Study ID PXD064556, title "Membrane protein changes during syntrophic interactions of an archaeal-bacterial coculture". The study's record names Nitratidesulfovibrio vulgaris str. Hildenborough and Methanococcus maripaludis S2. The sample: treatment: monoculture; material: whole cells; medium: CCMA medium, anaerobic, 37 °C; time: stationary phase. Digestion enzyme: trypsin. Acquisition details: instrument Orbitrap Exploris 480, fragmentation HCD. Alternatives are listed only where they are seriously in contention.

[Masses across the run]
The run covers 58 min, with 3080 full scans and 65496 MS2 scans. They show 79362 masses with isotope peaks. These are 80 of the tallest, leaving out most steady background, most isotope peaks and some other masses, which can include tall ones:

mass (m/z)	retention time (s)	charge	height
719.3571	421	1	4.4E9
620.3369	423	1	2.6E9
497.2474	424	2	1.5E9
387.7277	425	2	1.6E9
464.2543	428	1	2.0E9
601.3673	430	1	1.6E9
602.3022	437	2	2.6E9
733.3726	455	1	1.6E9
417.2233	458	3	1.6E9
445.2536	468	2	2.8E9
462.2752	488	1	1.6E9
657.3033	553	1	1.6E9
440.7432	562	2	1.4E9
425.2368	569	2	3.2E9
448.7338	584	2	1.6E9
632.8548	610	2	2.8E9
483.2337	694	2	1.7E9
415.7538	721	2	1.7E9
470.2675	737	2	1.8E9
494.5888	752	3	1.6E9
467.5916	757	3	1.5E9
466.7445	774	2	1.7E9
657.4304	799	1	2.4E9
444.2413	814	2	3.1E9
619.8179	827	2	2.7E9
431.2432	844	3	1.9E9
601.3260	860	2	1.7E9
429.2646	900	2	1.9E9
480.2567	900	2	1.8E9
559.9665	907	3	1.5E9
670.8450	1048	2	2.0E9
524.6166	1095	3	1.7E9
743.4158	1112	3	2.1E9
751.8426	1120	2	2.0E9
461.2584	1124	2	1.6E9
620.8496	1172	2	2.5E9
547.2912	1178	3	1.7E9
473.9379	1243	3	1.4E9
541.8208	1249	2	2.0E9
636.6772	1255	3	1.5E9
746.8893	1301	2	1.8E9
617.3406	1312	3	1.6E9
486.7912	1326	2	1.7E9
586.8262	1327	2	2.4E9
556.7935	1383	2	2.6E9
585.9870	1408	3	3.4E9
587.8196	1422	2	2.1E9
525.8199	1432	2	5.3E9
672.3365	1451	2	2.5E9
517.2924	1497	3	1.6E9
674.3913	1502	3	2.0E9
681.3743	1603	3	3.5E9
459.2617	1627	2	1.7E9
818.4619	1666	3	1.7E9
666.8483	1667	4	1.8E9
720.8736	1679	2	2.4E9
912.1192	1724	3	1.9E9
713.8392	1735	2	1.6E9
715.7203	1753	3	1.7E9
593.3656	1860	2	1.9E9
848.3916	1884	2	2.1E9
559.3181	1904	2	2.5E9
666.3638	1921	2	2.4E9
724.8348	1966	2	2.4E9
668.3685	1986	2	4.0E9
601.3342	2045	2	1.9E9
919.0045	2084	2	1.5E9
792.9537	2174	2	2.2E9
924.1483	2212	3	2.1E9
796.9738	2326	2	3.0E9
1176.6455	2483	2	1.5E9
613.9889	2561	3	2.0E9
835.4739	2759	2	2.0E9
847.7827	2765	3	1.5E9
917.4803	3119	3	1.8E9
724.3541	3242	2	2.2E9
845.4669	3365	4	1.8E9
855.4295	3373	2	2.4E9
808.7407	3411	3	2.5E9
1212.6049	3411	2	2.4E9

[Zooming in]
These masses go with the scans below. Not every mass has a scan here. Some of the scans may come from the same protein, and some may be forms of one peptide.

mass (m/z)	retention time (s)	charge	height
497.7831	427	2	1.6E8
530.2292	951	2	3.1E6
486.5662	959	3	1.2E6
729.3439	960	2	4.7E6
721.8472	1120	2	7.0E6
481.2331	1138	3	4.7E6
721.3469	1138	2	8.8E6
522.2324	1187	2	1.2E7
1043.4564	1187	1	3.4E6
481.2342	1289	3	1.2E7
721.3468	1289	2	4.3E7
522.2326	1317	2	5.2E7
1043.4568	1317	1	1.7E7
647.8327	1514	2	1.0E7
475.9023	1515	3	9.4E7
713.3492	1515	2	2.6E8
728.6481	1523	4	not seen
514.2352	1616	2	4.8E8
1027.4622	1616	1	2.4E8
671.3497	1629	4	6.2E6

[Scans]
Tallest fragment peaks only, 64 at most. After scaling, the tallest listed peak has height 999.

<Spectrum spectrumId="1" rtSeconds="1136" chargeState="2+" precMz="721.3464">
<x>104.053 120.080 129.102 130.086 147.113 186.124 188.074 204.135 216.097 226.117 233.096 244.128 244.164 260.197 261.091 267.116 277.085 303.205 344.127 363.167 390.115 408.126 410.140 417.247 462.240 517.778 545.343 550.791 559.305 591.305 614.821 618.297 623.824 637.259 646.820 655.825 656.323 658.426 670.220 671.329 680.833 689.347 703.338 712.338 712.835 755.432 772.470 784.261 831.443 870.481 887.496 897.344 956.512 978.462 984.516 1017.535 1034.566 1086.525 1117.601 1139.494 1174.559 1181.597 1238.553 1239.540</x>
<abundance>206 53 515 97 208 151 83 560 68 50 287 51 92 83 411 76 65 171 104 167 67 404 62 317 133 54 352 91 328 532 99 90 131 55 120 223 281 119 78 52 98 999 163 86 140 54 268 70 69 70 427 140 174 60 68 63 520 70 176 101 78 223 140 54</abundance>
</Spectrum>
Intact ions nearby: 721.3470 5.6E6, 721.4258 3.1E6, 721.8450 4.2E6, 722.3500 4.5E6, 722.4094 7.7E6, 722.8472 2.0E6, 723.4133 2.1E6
Assignments: 147.113 (y1), 204.135 (y2), 303.205 (y3), 417.247 (y4), 545.343 (y5), 658.426 (y6), 772.470 (y7), 887.496 (y8), 1034.566 (y9), 1181.597 (y10), 591.305 (y10++), 655.825 (y11++), 261.091 (b2), 408.126 (b3), 670.220 (b5), 784.261 (b6), 897.344 (b7), 1139.494 (b9), 1238.553 (b10), 129.102 (y1-H2O), 130.086 (y1-NH3), 186.124 (y2-H2O), 1017.535 (y9-NH3), 1117.601 (y10-CH4SO), 559.305 (y10-CH4SO++), 623.824 (y11-CH4SO++), 646.820 (y11-H2O++), 344.127 (b3-CH4SO), 390.115 (b3-H2O), 1174.559 (b10-CH4SO), 233.096 (a2), 689.347 (parent-CH4SO++), 712.338 (parent-H2O++), 712.835 (parent-NH3++), 277.085 (internal EM[Oxidation]), 410.140 (internal M[Oxidation]FD), 104.053 (immonium M), 120.080 (immonium F), 656.323 (y11++ iso1)
Proposed peptide: MEM[Oxidation]FDNIKNVGK
Confidence: 99%
Source protein: 2-amino-3,7-dideoxy-D-threo-hept-6-ulosonate synthase (aroA', Q6LZE3)

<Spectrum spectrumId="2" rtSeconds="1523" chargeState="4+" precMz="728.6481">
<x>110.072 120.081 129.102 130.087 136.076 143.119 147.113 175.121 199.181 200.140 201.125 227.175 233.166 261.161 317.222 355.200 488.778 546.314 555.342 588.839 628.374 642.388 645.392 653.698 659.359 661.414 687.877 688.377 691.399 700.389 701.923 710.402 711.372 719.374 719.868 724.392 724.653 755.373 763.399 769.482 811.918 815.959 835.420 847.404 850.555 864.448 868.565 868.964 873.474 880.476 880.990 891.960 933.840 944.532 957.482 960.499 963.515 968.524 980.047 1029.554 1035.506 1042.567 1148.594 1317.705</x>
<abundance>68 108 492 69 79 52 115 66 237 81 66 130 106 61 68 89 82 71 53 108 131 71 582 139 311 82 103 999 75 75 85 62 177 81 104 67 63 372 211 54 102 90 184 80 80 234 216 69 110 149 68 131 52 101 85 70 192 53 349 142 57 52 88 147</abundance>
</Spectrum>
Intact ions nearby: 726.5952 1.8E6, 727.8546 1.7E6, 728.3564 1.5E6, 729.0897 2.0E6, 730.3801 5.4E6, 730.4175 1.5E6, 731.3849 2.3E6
Assignments: 147.113 (y1), 317.222 (y3), 642.388 (y6), 873.474 (y9), 1029.554 (y11), 755.373 (y15++), 811.918 (y16++), 968.524 (y19++), 261.161 (b2), 488.778 (b8++), 588.839 (b10++), 645.392 (b11++), 701.923 (b12++), 815.959 (b14++), 129.102 (y1-H2O), 130.087 (y1-NH3), 1148.594 (y12-H2O), 1317.705 (b25-H2O++), 233.166 (a2), 724.392 (parent-NH3++++), 355.200 (internal SGPL), 110.072 (immonium H), 120.081 (immonium F)
Proposed peptide: IFDKKSEKTVIIPMDHGVSSGPLDGIK
Confidence: 45%
Also possible: IFDKKSEKTVIIPMDHGVSSGPLDGLK, probability 45%
Source protein: 2-amino-3,7-dideoxy-D-threo-hept-6-ulosonate synthase (aroA', Q6LZE3)
Looks chimeric with: LIAKELTVPEKVTPYNIEK, 3+, precursor 729.09. Ions: 227.175 (b2), 763.399 (y6), 769.482 (b7), 864.448 (y7), 963.515 (y8)

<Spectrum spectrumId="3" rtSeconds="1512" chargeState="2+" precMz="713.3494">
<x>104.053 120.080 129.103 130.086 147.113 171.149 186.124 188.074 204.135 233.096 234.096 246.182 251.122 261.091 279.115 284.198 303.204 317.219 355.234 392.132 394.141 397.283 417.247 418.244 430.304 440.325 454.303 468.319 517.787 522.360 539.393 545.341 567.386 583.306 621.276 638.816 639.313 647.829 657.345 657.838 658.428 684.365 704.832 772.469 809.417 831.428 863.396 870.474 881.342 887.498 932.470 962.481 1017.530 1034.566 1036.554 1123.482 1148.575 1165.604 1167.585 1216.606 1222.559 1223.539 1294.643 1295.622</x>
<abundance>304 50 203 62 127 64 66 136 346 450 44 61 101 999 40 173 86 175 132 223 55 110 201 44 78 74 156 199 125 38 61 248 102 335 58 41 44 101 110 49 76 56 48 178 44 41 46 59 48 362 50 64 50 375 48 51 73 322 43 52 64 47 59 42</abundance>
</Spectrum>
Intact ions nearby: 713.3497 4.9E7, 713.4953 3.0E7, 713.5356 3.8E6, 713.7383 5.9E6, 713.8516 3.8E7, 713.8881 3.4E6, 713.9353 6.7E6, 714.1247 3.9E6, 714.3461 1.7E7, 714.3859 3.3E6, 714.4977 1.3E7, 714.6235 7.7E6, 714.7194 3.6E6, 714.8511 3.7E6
Relative to scan 1, the neutral mass is about 15.99 Da lighter. Recurring here: that scan's y2, y3, y4, y5, y6, y7, y8 and y9. Moved by the same mass, divided by the ion's charge: scan 1's b3 to 392.132, b9 to 1123.482, b10 to 1222.559, y10 to 1165.604, y10++ to 583.306.
Assignments: 147.113 (y1), 204.135 (y2), 303.204 (y3), 417.247 (y4), 545.341 (y5), 658.428 (y6), 772.469 (y7), 887.498 (y8), 1034.566 (y9), 517.787 (y9++), 1165.604 (y10), 583.306 (y10++), 1294.643 (y11), 647.829 (y11++), 261.091 (b2), 392.132 (b3), 1123.482 (b9), 1222.559 (b10), 129.103 (y1-H2O), 130.086 (y1-NH3), 186.124 (y2-H2O), 870.474 (y8-NH3), 1017.530 (y9-NH3), 1148.575 (y10-NH3), 638.816 (y11-H2O++), 639.313 (y11-NH3++), 233.096 (a2), 704.832 (parent-NH3++), 251.122 (internal MF-CO), 279.115 (internal MF), 394.141 (internal MFD), 104.053 (immonium M), 120.080 (immonium F)
Proposed peptide: MEMFDNIKNVGK
Confidence: 99%
Source protein: 2-amino-3,7-dideoxy-D-threo-hept-6-ulosonate synthase (aroA', Q6LZE3)

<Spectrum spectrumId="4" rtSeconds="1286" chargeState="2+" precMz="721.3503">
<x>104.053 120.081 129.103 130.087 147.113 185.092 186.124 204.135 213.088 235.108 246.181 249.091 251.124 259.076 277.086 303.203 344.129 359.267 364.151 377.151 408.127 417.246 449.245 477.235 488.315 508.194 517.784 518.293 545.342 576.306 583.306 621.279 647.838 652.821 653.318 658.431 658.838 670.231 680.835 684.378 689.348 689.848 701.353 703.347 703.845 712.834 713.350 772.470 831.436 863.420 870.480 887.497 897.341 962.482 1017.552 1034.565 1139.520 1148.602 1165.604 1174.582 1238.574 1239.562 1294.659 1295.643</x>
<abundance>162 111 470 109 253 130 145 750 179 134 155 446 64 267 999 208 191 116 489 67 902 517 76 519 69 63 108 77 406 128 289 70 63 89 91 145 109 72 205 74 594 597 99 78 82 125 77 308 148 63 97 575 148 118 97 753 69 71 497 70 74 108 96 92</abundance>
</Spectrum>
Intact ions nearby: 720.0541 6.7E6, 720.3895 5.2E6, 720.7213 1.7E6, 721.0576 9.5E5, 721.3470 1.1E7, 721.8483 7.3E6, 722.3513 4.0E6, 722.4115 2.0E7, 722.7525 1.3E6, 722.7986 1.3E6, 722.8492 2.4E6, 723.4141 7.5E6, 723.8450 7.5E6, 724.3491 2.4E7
The same precursor as scan 1, but 2 min later. A modification may sit on another residue here, which would move the fragments between the two sites. Recurring here: scan 1's y2, y3, y4, y5, y6, y7, y8 and y9.
Assignments: 147.113 (y1), 204.135 (y2), 303.203 (y3), 417.246 (y4), 545.342 (y5), 658.431 (y6), 772.470 (y7), 887.497 (y8), 1034.565 (y9), 517.784 (y9++), 1165.604 (y10), 583.306 (y10++), 1294.659 (y11), 277.086 (b2), 408.127 (b3), 129.103 (y1-H2O), 130.087 (y1-NH3), 186.124 (y2-H2O), 213.088 (b2-CH4SO), 259.076 (b2-H2O), 344.129 (b3-CH4SO), 249.091 (a2), 689.348 (parent-CH4SO++), 712.834 (parent-NH3++), 104.053 (immonium M), 120.081 (immonium F), 689.848 (parent-CH4SO++ iso1)
Proposed peptide: M[Oxidation]EMFDNIKNVGK
Confidence: 99%
Source protein: 2-amino-3,7-dideoxy-D-threo-hept-6-ulosonate synthase (aroA', Q6LZE3)

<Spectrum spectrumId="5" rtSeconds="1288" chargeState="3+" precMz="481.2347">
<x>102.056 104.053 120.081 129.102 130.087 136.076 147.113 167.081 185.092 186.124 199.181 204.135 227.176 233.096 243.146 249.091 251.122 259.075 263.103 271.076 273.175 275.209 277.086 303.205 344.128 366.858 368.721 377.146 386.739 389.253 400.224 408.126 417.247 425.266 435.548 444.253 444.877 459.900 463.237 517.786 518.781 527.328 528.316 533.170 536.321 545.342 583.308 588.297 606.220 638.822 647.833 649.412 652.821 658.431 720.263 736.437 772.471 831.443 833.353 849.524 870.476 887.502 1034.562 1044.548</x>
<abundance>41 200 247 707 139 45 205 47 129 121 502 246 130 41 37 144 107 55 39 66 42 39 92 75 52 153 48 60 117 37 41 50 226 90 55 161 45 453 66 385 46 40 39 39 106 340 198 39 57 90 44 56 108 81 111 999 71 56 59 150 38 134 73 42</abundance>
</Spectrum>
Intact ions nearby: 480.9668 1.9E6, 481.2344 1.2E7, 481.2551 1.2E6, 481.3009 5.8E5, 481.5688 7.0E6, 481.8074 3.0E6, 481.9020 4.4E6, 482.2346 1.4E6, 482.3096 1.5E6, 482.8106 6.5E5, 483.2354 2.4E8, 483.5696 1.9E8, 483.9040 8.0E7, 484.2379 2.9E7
Same neutral mass as scan 4, at another charge and at about the same time. Shared peaks include that scan's y4, y5, y6, y7, y8, y9, y9++ and y10++.
Assignments: 147.113 (y1), 204.135 (y2), 303.205 (y3), 417.247 (y4), 545.342 (y5), 273.175 (y5++), 658.431 (y6), 772.471 (y7), 386.739 (y7++), 887.502 (y8), 444.253 (y8++), 1034.562 (y9), 517.786 (y9++), 583.308 (y10++), 647.833 (y11++), 277.086 (b2), 408.126 (b3), 129.102 (y1-H2O), 130.087 (y1-NH3), 186.124 (y2-H2O), 400.224 (y4-NH3), 528.316 (y5-NH3), 870.476 (y8-NH3), 638.822 (y11-H2O++), 259.075 (b2-H2O), 344.128 (b3-CH4SO), 833.353 (b7-CH4SO), 249.091 (a2), 459.900 (parent-CH4SO+++), 243.146 (internal KN), 263.103 (internal FD), 377.146 (internal FDN), 102.056 (immonium E), 104.053 (immonium M), 120.081 (immonium F)
Proposed peptide: M[Oxidation]EMFDNIKNVGK
Confidence: 99%
Source protein: 2-amino-3,7-dideoxy-D-threo-hept-6-ulosonate synthase (aroA', Q6LZE3)
Looks chimeric with: IISIFNKK, 2+, precursor 481.81. Ions: 227.176 (b2), 275.209 (y2), 389.253 (y3), 536.321 (y4), 736.437 (y6), 849.524 (y7)

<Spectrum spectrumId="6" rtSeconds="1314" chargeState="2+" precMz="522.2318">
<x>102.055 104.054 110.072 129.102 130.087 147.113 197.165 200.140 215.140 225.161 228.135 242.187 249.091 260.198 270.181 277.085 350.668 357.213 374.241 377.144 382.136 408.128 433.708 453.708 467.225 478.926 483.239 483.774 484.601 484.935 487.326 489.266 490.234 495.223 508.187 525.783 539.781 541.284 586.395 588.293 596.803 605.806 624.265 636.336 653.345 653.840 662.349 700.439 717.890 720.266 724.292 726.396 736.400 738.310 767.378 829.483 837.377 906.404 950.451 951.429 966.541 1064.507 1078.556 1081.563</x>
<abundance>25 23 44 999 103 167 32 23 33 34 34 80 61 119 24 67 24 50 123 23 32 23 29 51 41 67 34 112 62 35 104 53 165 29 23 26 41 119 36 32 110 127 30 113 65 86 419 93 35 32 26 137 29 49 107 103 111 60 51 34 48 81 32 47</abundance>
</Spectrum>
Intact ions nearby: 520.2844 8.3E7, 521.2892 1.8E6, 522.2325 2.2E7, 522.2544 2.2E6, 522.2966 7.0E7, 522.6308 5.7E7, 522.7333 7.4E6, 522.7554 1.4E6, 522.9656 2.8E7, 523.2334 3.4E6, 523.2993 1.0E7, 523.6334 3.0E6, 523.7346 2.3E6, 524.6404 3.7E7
Relative to scan 1, this peptide measures about 398.23 Da lighter. The peaks in common include scan 1's b3 and y1. Moved by the same mass: that scan's y6 to 260.198 (y2 here), y7 to 374.241 (y3 here), y8 to 489.266 (y4 here), y9 to 636.336 (y5 here).
Assignments: 147.113 (y1), 260.198 (y2), 374.241 (y3), 489.266 (y4), 636.336 (y5), 767.378 (y6), 277.085 (b2), 408.128 (b3), 129.102 (y1-H2O), 130.087 (y1-NH3), 357.213 (y3-NH3), 720.266 (b6-CH4SO), 249.091 (a2), 490.234 (parent-CH4SO++), 102.055 (immonium E), 104.054 (immonium M)
Proposed peptide: M[Oxidation]EMFDNIK
Confidence: 99%
Source protein: 2-amino-3,7-dideoxy-D-threo-hept-6-ulosonate synthase (aroA', Q6LZE3)
Looks chimeric with: LKIEDHENVLNLK, 3+, precursor 522.30. Ions: 242.187 (b2), 487.326 (y4), 586.395 (y5), 700.439 (y6), 736.400 (b6), 829.483 (y7), 966.541 (y8), 1078.556 (b9), 1081.563 (y9)

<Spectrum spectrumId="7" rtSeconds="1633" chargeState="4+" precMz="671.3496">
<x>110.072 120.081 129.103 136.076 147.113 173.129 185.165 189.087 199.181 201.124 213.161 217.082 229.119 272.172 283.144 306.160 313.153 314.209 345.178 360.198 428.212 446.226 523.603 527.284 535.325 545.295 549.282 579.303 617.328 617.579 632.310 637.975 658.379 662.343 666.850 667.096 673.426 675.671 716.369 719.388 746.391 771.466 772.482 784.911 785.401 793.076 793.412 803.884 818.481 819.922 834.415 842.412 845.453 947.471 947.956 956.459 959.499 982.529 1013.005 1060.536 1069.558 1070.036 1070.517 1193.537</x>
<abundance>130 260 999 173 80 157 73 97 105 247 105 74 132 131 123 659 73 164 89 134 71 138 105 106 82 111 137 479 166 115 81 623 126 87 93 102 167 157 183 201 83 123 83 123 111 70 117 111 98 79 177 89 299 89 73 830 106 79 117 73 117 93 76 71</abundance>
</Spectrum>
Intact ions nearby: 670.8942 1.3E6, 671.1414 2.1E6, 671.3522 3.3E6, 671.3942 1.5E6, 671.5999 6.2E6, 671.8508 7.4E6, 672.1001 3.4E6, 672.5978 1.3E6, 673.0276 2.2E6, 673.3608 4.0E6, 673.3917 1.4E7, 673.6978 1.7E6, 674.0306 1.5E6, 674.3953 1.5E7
Assignments: 306.160 (y2), 549.282 (y4), 719.388 (y6), 360.198 (y6++), 834.415 (y7), 716.369 (y14++), 523.603 (y15+++), 842.412 (y16++), 956.459 (y18++), 637.975 (y18+++), 1013.005 (y19++), 675.671 (y19+++), 746.391 (y21+++), 217.082 (b2), 345.178 (b3), 446.226 (b4), 545.295 (b5), 658.379 (b6), 771.466 (b7), 819.922 (b16++), 579.303 (b17+++), 793.076 (b23+++), 947.956 (y18-NH3++), 1060.536 (y20-H2O++), 428.212 (b4-H2O), 527.284 (b5-H2O), 982.529 (b9-NH3), 617.328 (b11-H2O++), 189.087 (a2), 666.850 (parent-H2O++++), 667.096 (parent-NH3++++), 173.129 (internal TV-CO), 185.165 (internal VI-CO), 201.124 (internal TV), 213.161 (internal VI), 229.119 (internal LD), 314.209 (internal TVI), 110.072 (immonium H), 793.412 (b23+++ iso1)
Proposed peptide: SEKTVIIPMDHGVSSGPLDGIKDMR
Confidence: 50%
Also possible: SEKTVIIPMDHGVSSGPLDGLKDMR, probability 50%
Source protein: 2-amino-3,7-dideoxy-D-threo-hept-6-ulosonate synthase (aroA', Q6LZE3)

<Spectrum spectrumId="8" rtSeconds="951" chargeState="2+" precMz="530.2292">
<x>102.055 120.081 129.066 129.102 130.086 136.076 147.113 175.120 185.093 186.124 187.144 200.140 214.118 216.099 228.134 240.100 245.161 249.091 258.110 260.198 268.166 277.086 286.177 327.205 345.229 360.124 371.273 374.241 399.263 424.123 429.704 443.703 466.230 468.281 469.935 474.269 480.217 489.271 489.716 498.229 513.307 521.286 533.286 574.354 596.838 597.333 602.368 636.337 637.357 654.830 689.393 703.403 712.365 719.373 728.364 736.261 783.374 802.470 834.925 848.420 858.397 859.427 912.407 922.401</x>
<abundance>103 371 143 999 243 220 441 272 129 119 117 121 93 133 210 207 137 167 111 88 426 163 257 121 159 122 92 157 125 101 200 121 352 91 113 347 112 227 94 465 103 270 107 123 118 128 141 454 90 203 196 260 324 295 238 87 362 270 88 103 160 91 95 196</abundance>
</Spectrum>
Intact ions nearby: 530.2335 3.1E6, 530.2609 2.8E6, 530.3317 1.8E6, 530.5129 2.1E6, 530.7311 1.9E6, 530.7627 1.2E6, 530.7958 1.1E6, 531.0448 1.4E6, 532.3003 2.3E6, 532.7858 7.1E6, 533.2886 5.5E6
Compared with scan 6, the neutral mass is about 15.99 Da heavier. Shared peaks include scan 6's b2, y1, y2, y3, y4 and y5. Shifted by that mass: scan 6's b3 to 424.123, y6 to 783.374.
Assignments: 147.113 (y1), 260.198 (y2), 374.241 (y3), 489.271 (y4), 636.337 (y5), 783.374 (y6), 277.086 (b2), 424.123 (b3), 129.102 (y1-H2O), 130.086 (y1-NH3), 719.373 (y6-CH4SO), 848.420 (y7-CH4SO), 360.124 (b3-CH4SO), 736.261 (b6-CH4SO), 249.091 (a2), 498.229 (parent-CH4SO++), 102.055 (immonium E), 120.081 (immonium F)
Proposed peptide: M[Oxidation]EM[Oxidation]FDNIK
Confidence: 99%
Source protein: 2-amino-3,7-dideoxy-D-threo-hept-6-ulosonate synthase (aroA', Q6LZE3)

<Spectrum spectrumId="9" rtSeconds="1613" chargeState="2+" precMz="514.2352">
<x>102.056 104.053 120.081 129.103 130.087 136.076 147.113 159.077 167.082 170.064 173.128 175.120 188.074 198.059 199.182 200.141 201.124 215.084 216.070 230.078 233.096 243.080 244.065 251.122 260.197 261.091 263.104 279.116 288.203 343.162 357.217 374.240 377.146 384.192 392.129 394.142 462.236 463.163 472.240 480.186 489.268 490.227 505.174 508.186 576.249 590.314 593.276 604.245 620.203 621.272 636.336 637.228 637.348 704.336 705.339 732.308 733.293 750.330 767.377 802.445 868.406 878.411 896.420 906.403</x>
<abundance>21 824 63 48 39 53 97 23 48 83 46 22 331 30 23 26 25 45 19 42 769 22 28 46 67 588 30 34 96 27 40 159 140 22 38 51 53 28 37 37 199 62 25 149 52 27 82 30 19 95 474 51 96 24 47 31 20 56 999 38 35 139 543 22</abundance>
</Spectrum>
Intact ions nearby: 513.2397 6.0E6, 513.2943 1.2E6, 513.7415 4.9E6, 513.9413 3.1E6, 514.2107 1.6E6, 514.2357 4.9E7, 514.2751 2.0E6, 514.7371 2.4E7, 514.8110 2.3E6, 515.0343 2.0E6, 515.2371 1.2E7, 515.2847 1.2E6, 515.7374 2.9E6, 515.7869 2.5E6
Compared with scan 6, this peptide measures about 15.99 Da lighter. Recurring here: scan 6's y1, y2, y3, y4, y5 and y6. Shifted by that mass: that scan's b2 to 261.091, b3 to 392.129.
Assignments: 147.113 (y1), 260.197 (y2), 374.240 (y3), 489.268 (y4), 636.336 (y5), 767.377 (y6), 384.192 (y6++), 896.420 (y7), 261.091 (b2), 392.129 (b3), 129.103 (y1-H2O), 130.087 (y1-NH3), 357.217 (y3-NH3), 472.240 (y4-NH3), 878.411 (y7-H2O), 243.080 (b2-H2O), 233.096 (a2), 230.078 (internal DN), 251.122 (internal MF-CO), 263.104 (internal FD), 279.116 (internal MF), 343.162 (internal DNI), 377.146 (internal FDN), 394.142 (internal MFD), 490.227 (internal FDNI), 508.186 (internal MFDN), 102.056 (immonium E), 104.053 (immonium M), 120.081 (immonium F)
Proposed peptide: MEMFDNIK
Confidence: 99%
Source protein: 2-amino-3,7-dideoxy-D-threo-hept-6-ulosonate synthase (aroA', Q6LZE3)

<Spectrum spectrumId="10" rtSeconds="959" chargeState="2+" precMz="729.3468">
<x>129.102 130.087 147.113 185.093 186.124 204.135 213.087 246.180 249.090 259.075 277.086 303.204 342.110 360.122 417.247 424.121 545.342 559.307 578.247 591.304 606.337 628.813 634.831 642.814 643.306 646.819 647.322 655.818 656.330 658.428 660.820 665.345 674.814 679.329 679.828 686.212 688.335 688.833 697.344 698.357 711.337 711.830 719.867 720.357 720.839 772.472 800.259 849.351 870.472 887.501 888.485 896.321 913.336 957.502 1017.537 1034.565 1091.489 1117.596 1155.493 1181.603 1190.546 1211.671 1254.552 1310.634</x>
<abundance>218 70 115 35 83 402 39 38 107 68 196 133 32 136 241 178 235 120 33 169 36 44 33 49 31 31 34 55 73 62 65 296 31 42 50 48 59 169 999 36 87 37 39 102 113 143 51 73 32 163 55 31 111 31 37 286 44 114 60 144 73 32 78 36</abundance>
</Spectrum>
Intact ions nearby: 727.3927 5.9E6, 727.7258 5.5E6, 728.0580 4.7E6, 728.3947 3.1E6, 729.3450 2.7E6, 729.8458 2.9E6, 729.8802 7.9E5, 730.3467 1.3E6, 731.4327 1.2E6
Relative to scan 4, this peptide measures about 15.99 Da heavier. Recurring here: that scan's y2, y3, y4, y5, y6, y7, y8 and y9. Shifted by that mass, divided by the ion's charge: that scan's b3 to 424.121, y10 to 1181.603, y10++ to 591.304, y11 to 1310.634.
Assignments: 147.113 (y1), 204.135 (y2), 303.204 (y3), 417.247 (y4), 545.342 (y5), 658.428 (y6), 772.472 (y7), 887.501 (y8), 1034.565 (y9), 1181.603 (y10), 591.304 (y10++), 1310.634 (y11), 655.818 (y11++), 277.086 (b2), 424.121 (b3), 686.212 (b5), 800.259 (b6), 913.336 (b7), 1155.493 (b9), 578.247 (b9++), 1254.552 (b10), 129.102 (y1-H2O), 130.087 (y1-NH3), 186.124 (y2-H2O), 870.472 (y8-NH3), 1017.537 (y9-NH3), 1117.596 (y10-CH4SO), 559.307 (y10-CH4SO++), 646.819 (y11-H2O++), 647.322 (y11-NH3++), 213.087 (b2-CH4SO), 259.075 (b2-H2O), 360.122 (b3-CH4SO), 849.351 (b7-CH4SO), 896.321 (b7-NH3), 1091.489 (b9-CH4SO), 1190.546 (b10-CH4SO), 249.090 (a2), 697.344 (parent-CH4SO++), 720.839 (parent-NH3++)
Proposed peptide: M[Oxidation]EM[Oxidation]FDNIKNVGK
Confidence: 99%
Source protein: 2-amino-3,7-dideoxy-D-threo-hept-6-ulosonate synthase (aroA', Q6LZE3)

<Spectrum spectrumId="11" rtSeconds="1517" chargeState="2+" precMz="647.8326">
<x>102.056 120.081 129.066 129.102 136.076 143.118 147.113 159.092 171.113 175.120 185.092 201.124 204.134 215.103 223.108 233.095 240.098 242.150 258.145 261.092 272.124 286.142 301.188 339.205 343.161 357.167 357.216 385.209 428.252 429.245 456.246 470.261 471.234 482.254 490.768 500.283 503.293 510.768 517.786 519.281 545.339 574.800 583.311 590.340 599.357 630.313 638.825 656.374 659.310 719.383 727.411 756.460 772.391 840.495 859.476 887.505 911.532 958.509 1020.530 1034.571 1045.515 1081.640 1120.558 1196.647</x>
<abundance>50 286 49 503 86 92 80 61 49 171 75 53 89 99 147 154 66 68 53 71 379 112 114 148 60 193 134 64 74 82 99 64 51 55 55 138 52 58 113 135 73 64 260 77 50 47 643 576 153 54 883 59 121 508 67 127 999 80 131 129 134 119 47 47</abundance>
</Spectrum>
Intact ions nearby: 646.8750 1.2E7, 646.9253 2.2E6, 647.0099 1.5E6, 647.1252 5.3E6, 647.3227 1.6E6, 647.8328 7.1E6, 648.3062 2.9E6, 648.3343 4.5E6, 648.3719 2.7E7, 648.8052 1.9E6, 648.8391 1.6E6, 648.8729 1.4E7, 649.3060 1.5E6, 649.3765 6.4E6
Against scan 3, the neutral mass is about 131.03 Da lighter. The peaks in common include scan 3's y1, y2, y5, y8, y9, y9++ and y10++. Moved by the same mass: scan 3's b3 to 261.092 (b2 here).
Assignments: 147.113 (y1), 204.134 (y2), 545.339 (y5), 887.505 (y8), 1034.571 (y9), 517.786 (y9++), 583.311 (y10++), 261.092 (b2), 129.102 (y1-H2O), 574.800 (y10-NH3++), 102.056 (a1), 233.095 (a2), 638.825 (parent-H2O++), 343.161 (internal DNI), 120.081 (immonium F)
Proposed peptide: EMFDNIKNVGK
Confidence: 99%
Source protein: 2-amino-3,7-dideoxy-D-threo-hept-6-ulosonate synthase (aroA', Q6LZE3)
Looks chimeric with: VDGIAIAGVAQGPK, 2+, precursor 648.37. Ions: 215.103 (b2), 272.124 (b3), 301.188 (y3), 385.209 (b4), 429.245 (y4), 456.246 (b5), 500.283 (y5), 599.357 (y6), 656.374 (y7), 727.411 (y8), 840.495 (y9), 911.532 (y10), 1081.640 (y12)

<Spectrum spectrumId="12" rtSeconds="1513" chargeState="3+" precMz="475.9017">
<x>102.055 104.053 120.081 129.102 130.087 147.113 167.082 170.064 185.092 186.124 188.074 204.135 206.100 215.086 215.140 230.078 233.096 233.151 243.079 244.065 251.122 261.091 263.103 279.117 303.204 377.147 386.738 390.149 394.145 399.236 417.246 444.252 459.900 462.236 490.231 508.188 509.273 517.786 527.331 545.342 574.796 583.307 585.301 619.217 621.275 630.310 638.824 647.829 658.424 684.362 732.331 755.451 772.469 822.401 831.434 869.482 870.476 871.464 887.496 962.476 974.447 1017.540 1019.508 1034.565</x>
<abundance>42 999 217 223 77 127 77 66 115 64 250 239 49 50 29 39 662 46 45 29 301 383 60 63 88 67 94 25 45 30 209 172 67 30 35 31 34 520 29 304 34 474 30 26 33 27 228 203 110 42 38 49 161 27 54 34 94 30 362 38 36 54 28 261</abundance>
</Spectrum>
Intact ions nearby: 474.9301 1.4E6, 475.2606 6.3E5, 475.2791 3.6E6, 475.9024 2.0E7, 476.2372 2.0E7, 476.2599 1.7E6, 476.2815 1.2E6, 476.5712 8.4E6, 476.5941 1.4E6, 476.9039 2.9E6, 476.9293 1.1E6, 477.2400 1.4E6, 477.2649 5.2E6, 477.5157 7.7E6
Same neutral mass as scan 3, in a different charge state and at about the same time. Recurring here: that scan's y5, y6, y7, y8, y9, y9++, y10++ and y11++.
Assignments: 147.113 (y1), 204.135 (y2), 303.204 (y3), 417.246 (y4), 545.342 (y5), 658.424 (y6), 772.469 (y7), 386.738 (y7++), 887.496 (y8), 444.252 (y8++), 1034.565 (y9), 517.786 (y9++), 583.307 (y10++), 647.829 (y11++), 261.091 (b2), 129.102 (y1-H2O), 130.087 (y1-NH3), 186.124 (y2-H2O), 399.236 (y4-H2O), 869.482 (y8-H2O), 870.476 (y8-NH3), 1017.540 (y9-NH3), 509.273 (y9-NH3++), 574.796 (y10-NH3++), 638.824 (y11-H2O++), 243.079 (b2-H2O), 233.096 (a2), 230.078 (internal DN), 251.122 (internal MF-CO), 263.103 (internal FD), 279.117 (internal MF), 377.147 (internal FDN), 394.145 (internal MFD), 490.231 (internal FDNI), 508.188 (internal MFDN), 102.055 (immonium E), 104.053 (immonium M), 120.081 (immonium F)
Proposed peptide: MEMFDNIKNVGK
Confidence: 99%
Source protein: 2-amino-3,7-dideoxy-D-threo-hept-6-ulosonate synthase (aroA', Q6LZE3)

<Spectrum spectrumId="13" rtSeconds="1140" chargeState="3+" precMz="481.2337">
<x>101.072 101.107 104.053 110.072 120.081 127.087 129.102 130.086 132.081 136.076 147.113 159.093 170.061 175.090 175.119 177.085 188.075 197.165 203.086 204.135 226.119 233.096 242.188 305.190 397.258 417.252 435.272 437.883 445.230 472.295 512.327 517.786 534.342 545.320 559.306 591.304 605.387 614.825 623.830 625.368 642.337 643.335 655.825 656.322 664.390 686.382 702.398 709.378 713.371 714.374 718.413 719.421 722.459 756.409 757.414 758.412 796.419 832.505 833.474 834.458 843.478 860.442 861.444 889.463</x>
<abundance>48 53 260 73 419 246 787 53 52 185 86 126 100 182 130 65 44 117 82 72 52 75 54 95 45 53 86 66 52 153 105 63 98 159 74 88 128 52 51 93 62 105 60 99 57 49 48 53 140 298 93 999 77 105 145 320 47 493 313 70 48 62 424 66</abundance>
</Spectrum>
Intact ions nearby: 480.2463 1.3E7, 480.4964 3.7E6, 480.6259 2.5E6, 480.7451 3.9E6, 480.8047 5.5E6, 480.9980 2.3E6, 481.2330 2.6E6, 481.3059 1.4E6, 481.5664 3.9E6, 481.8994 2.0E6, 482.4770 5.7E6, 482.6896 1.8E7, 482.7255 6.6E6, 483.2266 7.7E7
Same neutral mass as scan 1, at another charge and at about the same time. Shared peaks include that scan's y1, y2, y10++ and y11++.
Assignments: 147.113 (y1), 204.135 (y2), 517.786 (y9++), 591.304 (y10++), 655.825 (y11++), 129.102 (y1-H2O), 130.086 (y1-NH3), 559.306 (y10-CH4SO++), 623.830 (y11-CH4SO++), 233.096 (a2), 101.107 (immonium K), 104.053 (immonium M), 120.081 (immonium F)
Proposed peptide: MEM[Oxidation]FDNIKNVGK
Confidence: 90%
Source protein: 2-amino-3,7-dideoxy-D-threo-hept-6-ulosonate synthase (aroA', Q6LZE3)
Looks chimeric with: KINAVFIR, 2+, precursor 480.81. Ions: 175.119 (y1), 242.188 (b2), 435.272 (y3), 534.342 (y4), 719.421 (y6), 832.505 (y7)

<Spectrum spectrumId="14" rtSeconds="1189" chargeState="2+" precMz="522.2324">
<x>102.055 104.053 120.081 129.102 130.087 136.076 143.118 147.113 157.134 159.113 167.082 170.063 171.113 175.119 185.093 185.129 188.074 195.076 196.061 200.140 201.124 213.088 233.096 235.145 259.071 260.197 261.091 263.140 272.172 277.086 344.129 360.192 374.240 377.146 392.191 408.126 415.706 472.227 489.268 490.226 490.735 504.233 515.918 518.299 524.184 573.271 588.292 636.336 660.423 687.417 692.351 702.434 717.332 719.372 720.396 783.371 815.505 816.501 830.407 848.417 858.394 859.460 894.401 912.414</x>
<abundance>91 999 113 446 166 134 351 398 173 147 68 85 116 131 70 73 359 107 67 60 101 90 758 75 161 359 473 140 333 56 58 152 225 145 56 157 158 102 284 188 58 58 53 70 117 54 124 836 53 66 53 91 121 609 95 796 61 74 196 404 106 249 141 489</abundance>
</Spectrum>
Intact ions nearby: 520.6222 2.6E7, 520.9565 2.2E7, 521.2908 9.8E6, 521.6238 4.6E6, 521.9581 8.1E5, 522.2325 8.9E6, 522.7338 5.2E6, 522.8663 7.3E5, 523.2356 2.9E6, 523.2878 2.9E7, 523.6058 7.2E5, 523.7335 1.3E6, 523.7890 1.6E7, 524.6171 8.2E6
Same precursor as scan 6, but 2 min earlier. A modification may sit on another residue here, which would move the fragments between the two sites. Recurring here: that scan's b3, y1, y2, y3, y4 and y5.
Assignments: 147.113 (y1), 260.197 (y2), 374.240 (y3), 489.268 (y4), 636.336 (y5), 783.371 (y6), 392.191 (y6++), 912.414 (y7), 261.091 (b2), 408.126 (b3), 129.102 (y1-H2O), 130.087 (y1-NH3), 719.372 (y6-CH4SO), 360.192 (y6-CH4SO++), 848.417 (y7-CH4SO), 894.401 (y7-H2O), 344.129 (b3-CH4SO), 233.096 (a2), 277.086 (internal EM[Oxidation]), 377.146 (internal FDN), 524.184 (internal M[Oxidation]FDN), 102.055 (immonium E), 104.053 (immonium M), 120.081 (immonium F)
Proposed peptide: MEM[Oxidation]FDNIK
Confidence: 99%
Source protein: 2-amino-3,7-dideoxy-D-threo-hept-6-ulosonate synthase (aroA', Q6LZE3)

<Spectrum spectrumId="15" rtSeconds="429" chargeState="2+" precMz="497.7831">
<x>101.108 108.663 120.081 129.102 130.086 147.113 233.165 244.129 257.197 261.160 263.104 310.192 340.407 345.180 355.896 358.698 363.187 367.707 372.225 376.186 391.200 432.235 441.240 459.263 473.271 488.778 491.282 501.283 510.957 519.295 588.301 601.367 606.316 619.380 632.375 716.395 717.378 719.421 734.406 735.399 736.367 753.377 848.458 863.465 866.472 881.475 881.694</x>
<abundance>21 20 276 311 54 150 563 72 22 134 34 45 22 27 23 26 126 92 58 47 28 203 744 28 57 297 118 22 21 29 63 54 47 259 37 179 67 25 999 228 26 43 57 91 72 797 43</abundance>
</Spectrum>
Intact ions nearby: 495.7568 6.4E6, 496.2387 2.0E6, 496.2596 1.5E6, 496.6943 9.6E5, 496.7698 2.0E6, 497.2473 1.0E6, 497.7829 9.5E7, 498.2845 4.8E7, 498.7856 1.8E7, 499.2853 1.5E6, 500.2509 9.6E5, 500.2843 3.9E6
Assignments: 147.113 (y1), 363.187 (y3), 491.282 (y4), 619.380 (y5), 310.192 (y5++), 734.406 (y6), 367.707 (y6++), 881.475 (y7), 441.240 (y7++), 261.160 (b2), 376.186 (b3), 632.375 (b5), 719.421 (b6), 848.458 (b7), 129.102 (y1-H2O), 130.086 (y1-NH3), 345.180 (y3-H2O), 473.271 (y4-H2O), 601.367 (y5-H2O), 716.395 (y6-H2O), 717.378 (y6-NH3), 358.698 (y6-H2O++), 863.465 (y7-H2O), 432.235 (y7-H2O++), 244.129 (b4-NH3++), 233.165 (a2), 488.778 (parent-H2O++), 257.197 (internal KK), 263.104 (internal FD), 372.225 (internal DKK), 391.200 (internal FDK), 519.295 (internal FDKK), 101.108 (immonium K), 120.081 (immonium F)
Proposed peptide: IFDKKSEK
Confidence: 99%
Source protein: 2-amino-3,7-dideoxy-D-threo-hept-6-ulosonate synthase (aroA', Q6LZE3)

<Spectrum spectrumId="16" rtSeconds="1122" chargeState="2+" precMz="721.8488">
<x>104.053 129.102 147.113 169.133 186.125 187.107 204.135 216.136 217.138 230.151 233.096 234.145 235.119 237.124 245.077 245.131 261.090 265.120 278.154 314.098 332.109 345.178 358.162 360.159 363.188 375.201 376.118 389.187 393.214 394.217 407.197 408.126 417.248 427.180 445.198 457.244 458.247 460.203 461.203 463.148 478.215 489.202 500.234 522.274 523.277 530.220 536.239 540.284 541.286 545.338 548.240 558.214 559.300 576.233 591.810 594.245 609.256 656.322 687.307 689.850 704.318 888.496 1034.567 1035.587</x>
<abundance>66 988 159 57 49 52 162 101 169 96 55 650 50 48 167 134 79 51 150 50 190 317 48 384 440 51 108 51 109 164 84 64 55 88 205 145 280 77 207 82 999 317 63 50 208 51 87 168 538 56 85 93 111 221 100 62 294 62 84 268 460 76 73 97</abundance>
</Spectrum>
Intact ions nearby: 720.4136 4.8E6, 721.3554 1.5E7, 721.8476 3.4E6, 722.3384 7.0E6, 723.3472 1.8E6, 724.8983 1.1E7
Assignments: 147.113 (y1), 204.135 (y2), 417.248 (y4), 545.338 (y5), 1034.567 (y9), 261.090 (b2), 408.126 (b3), 129.102 (y1-H2O), 186.125 (y2-H2O), 187.107 (y2-NH3), 233.096 (a2), 104.053 (immonium M)
Proposed peptide: MEM[Oxidation]FDNIKNVGK with an M+1 precursor
Confidence: 80%
Also possible: something unlisted, probability 20%
Source protein: 2-amino-3,7-dideoxy-D-threo-hept-6-ulosonate synthase (aroA', Q6LZE3), if the peptide is right

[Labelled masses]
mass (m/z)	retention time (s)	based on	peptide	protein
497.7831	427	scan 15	IFDKKSEK	aroA'
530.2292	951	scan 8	M[Oxidation]EM[Oxidation]FDNIK	aroA'
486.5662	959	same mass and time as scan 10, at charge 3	M[Oxidation]EM[Oxidation]FDNIKNVGK	aroA'
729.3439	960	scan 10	M[Oxidation]EM[Oxidation]FDNIKNVGK	aroA'
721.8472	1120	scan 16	MEM[Oxidation]FDNIKNVGK with an M+1 precursor (uncertain)	aroA', if the peptide is right
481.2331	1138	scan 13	MEM[Oxidation]FDNIKNVGK	aroA'
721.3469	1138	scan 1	MEM[Oxidation]FDNIKNVGK	aroA'
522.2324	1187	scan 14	MEM[Oxidation]FDNIK	aroA'
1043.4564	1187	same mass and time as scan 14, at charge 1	MEM[Oxidation]FDNIK	aroA'
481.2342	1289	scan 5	M[Oxidation]EMFDNIKNVGK	aroA'
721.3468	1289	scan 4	M[Oxidation]EMFDNIKNVGK	aroA'
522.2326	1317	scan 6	M[Oxidation]EMFDNIK	aroA'
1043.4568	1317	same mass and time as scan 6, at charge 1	M[Oxidation]EMFDNIK	aroA'
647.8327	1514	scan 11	EMFDNIKNVGK	aroA'
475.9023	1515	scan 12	MEMFDNIKNVGK	aroA'
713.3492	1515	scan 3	MEMFDNIKNVGK	aroA'
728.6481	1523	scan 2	IFDKKSEKTVIIPMDHGVSSGPLDGIK (I or L uncertain)	aroA'
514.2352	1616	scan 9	MEMFDNIK	aroA'
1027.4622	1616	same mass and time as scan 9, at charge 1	MEMFDNIK	aroA'
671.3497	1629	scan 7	SEKTVIIPMDHGVSSGPLDGIKDMR (I or L uncertain)	aroA'

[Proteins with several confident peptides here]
- Scans 1, 2, 3, 4, 5, 6, 7, 8, 9, 10, 11, 12, 13, 14 and 15: 6 peptides of 2-amino-3,7-dideoxy-D-threo-hept-6-ulosonate synthase (aroA', Q6LZE3). These scans cover residues 1-12 and 19-48 of its 272 residues. Scan 16 may belong here too.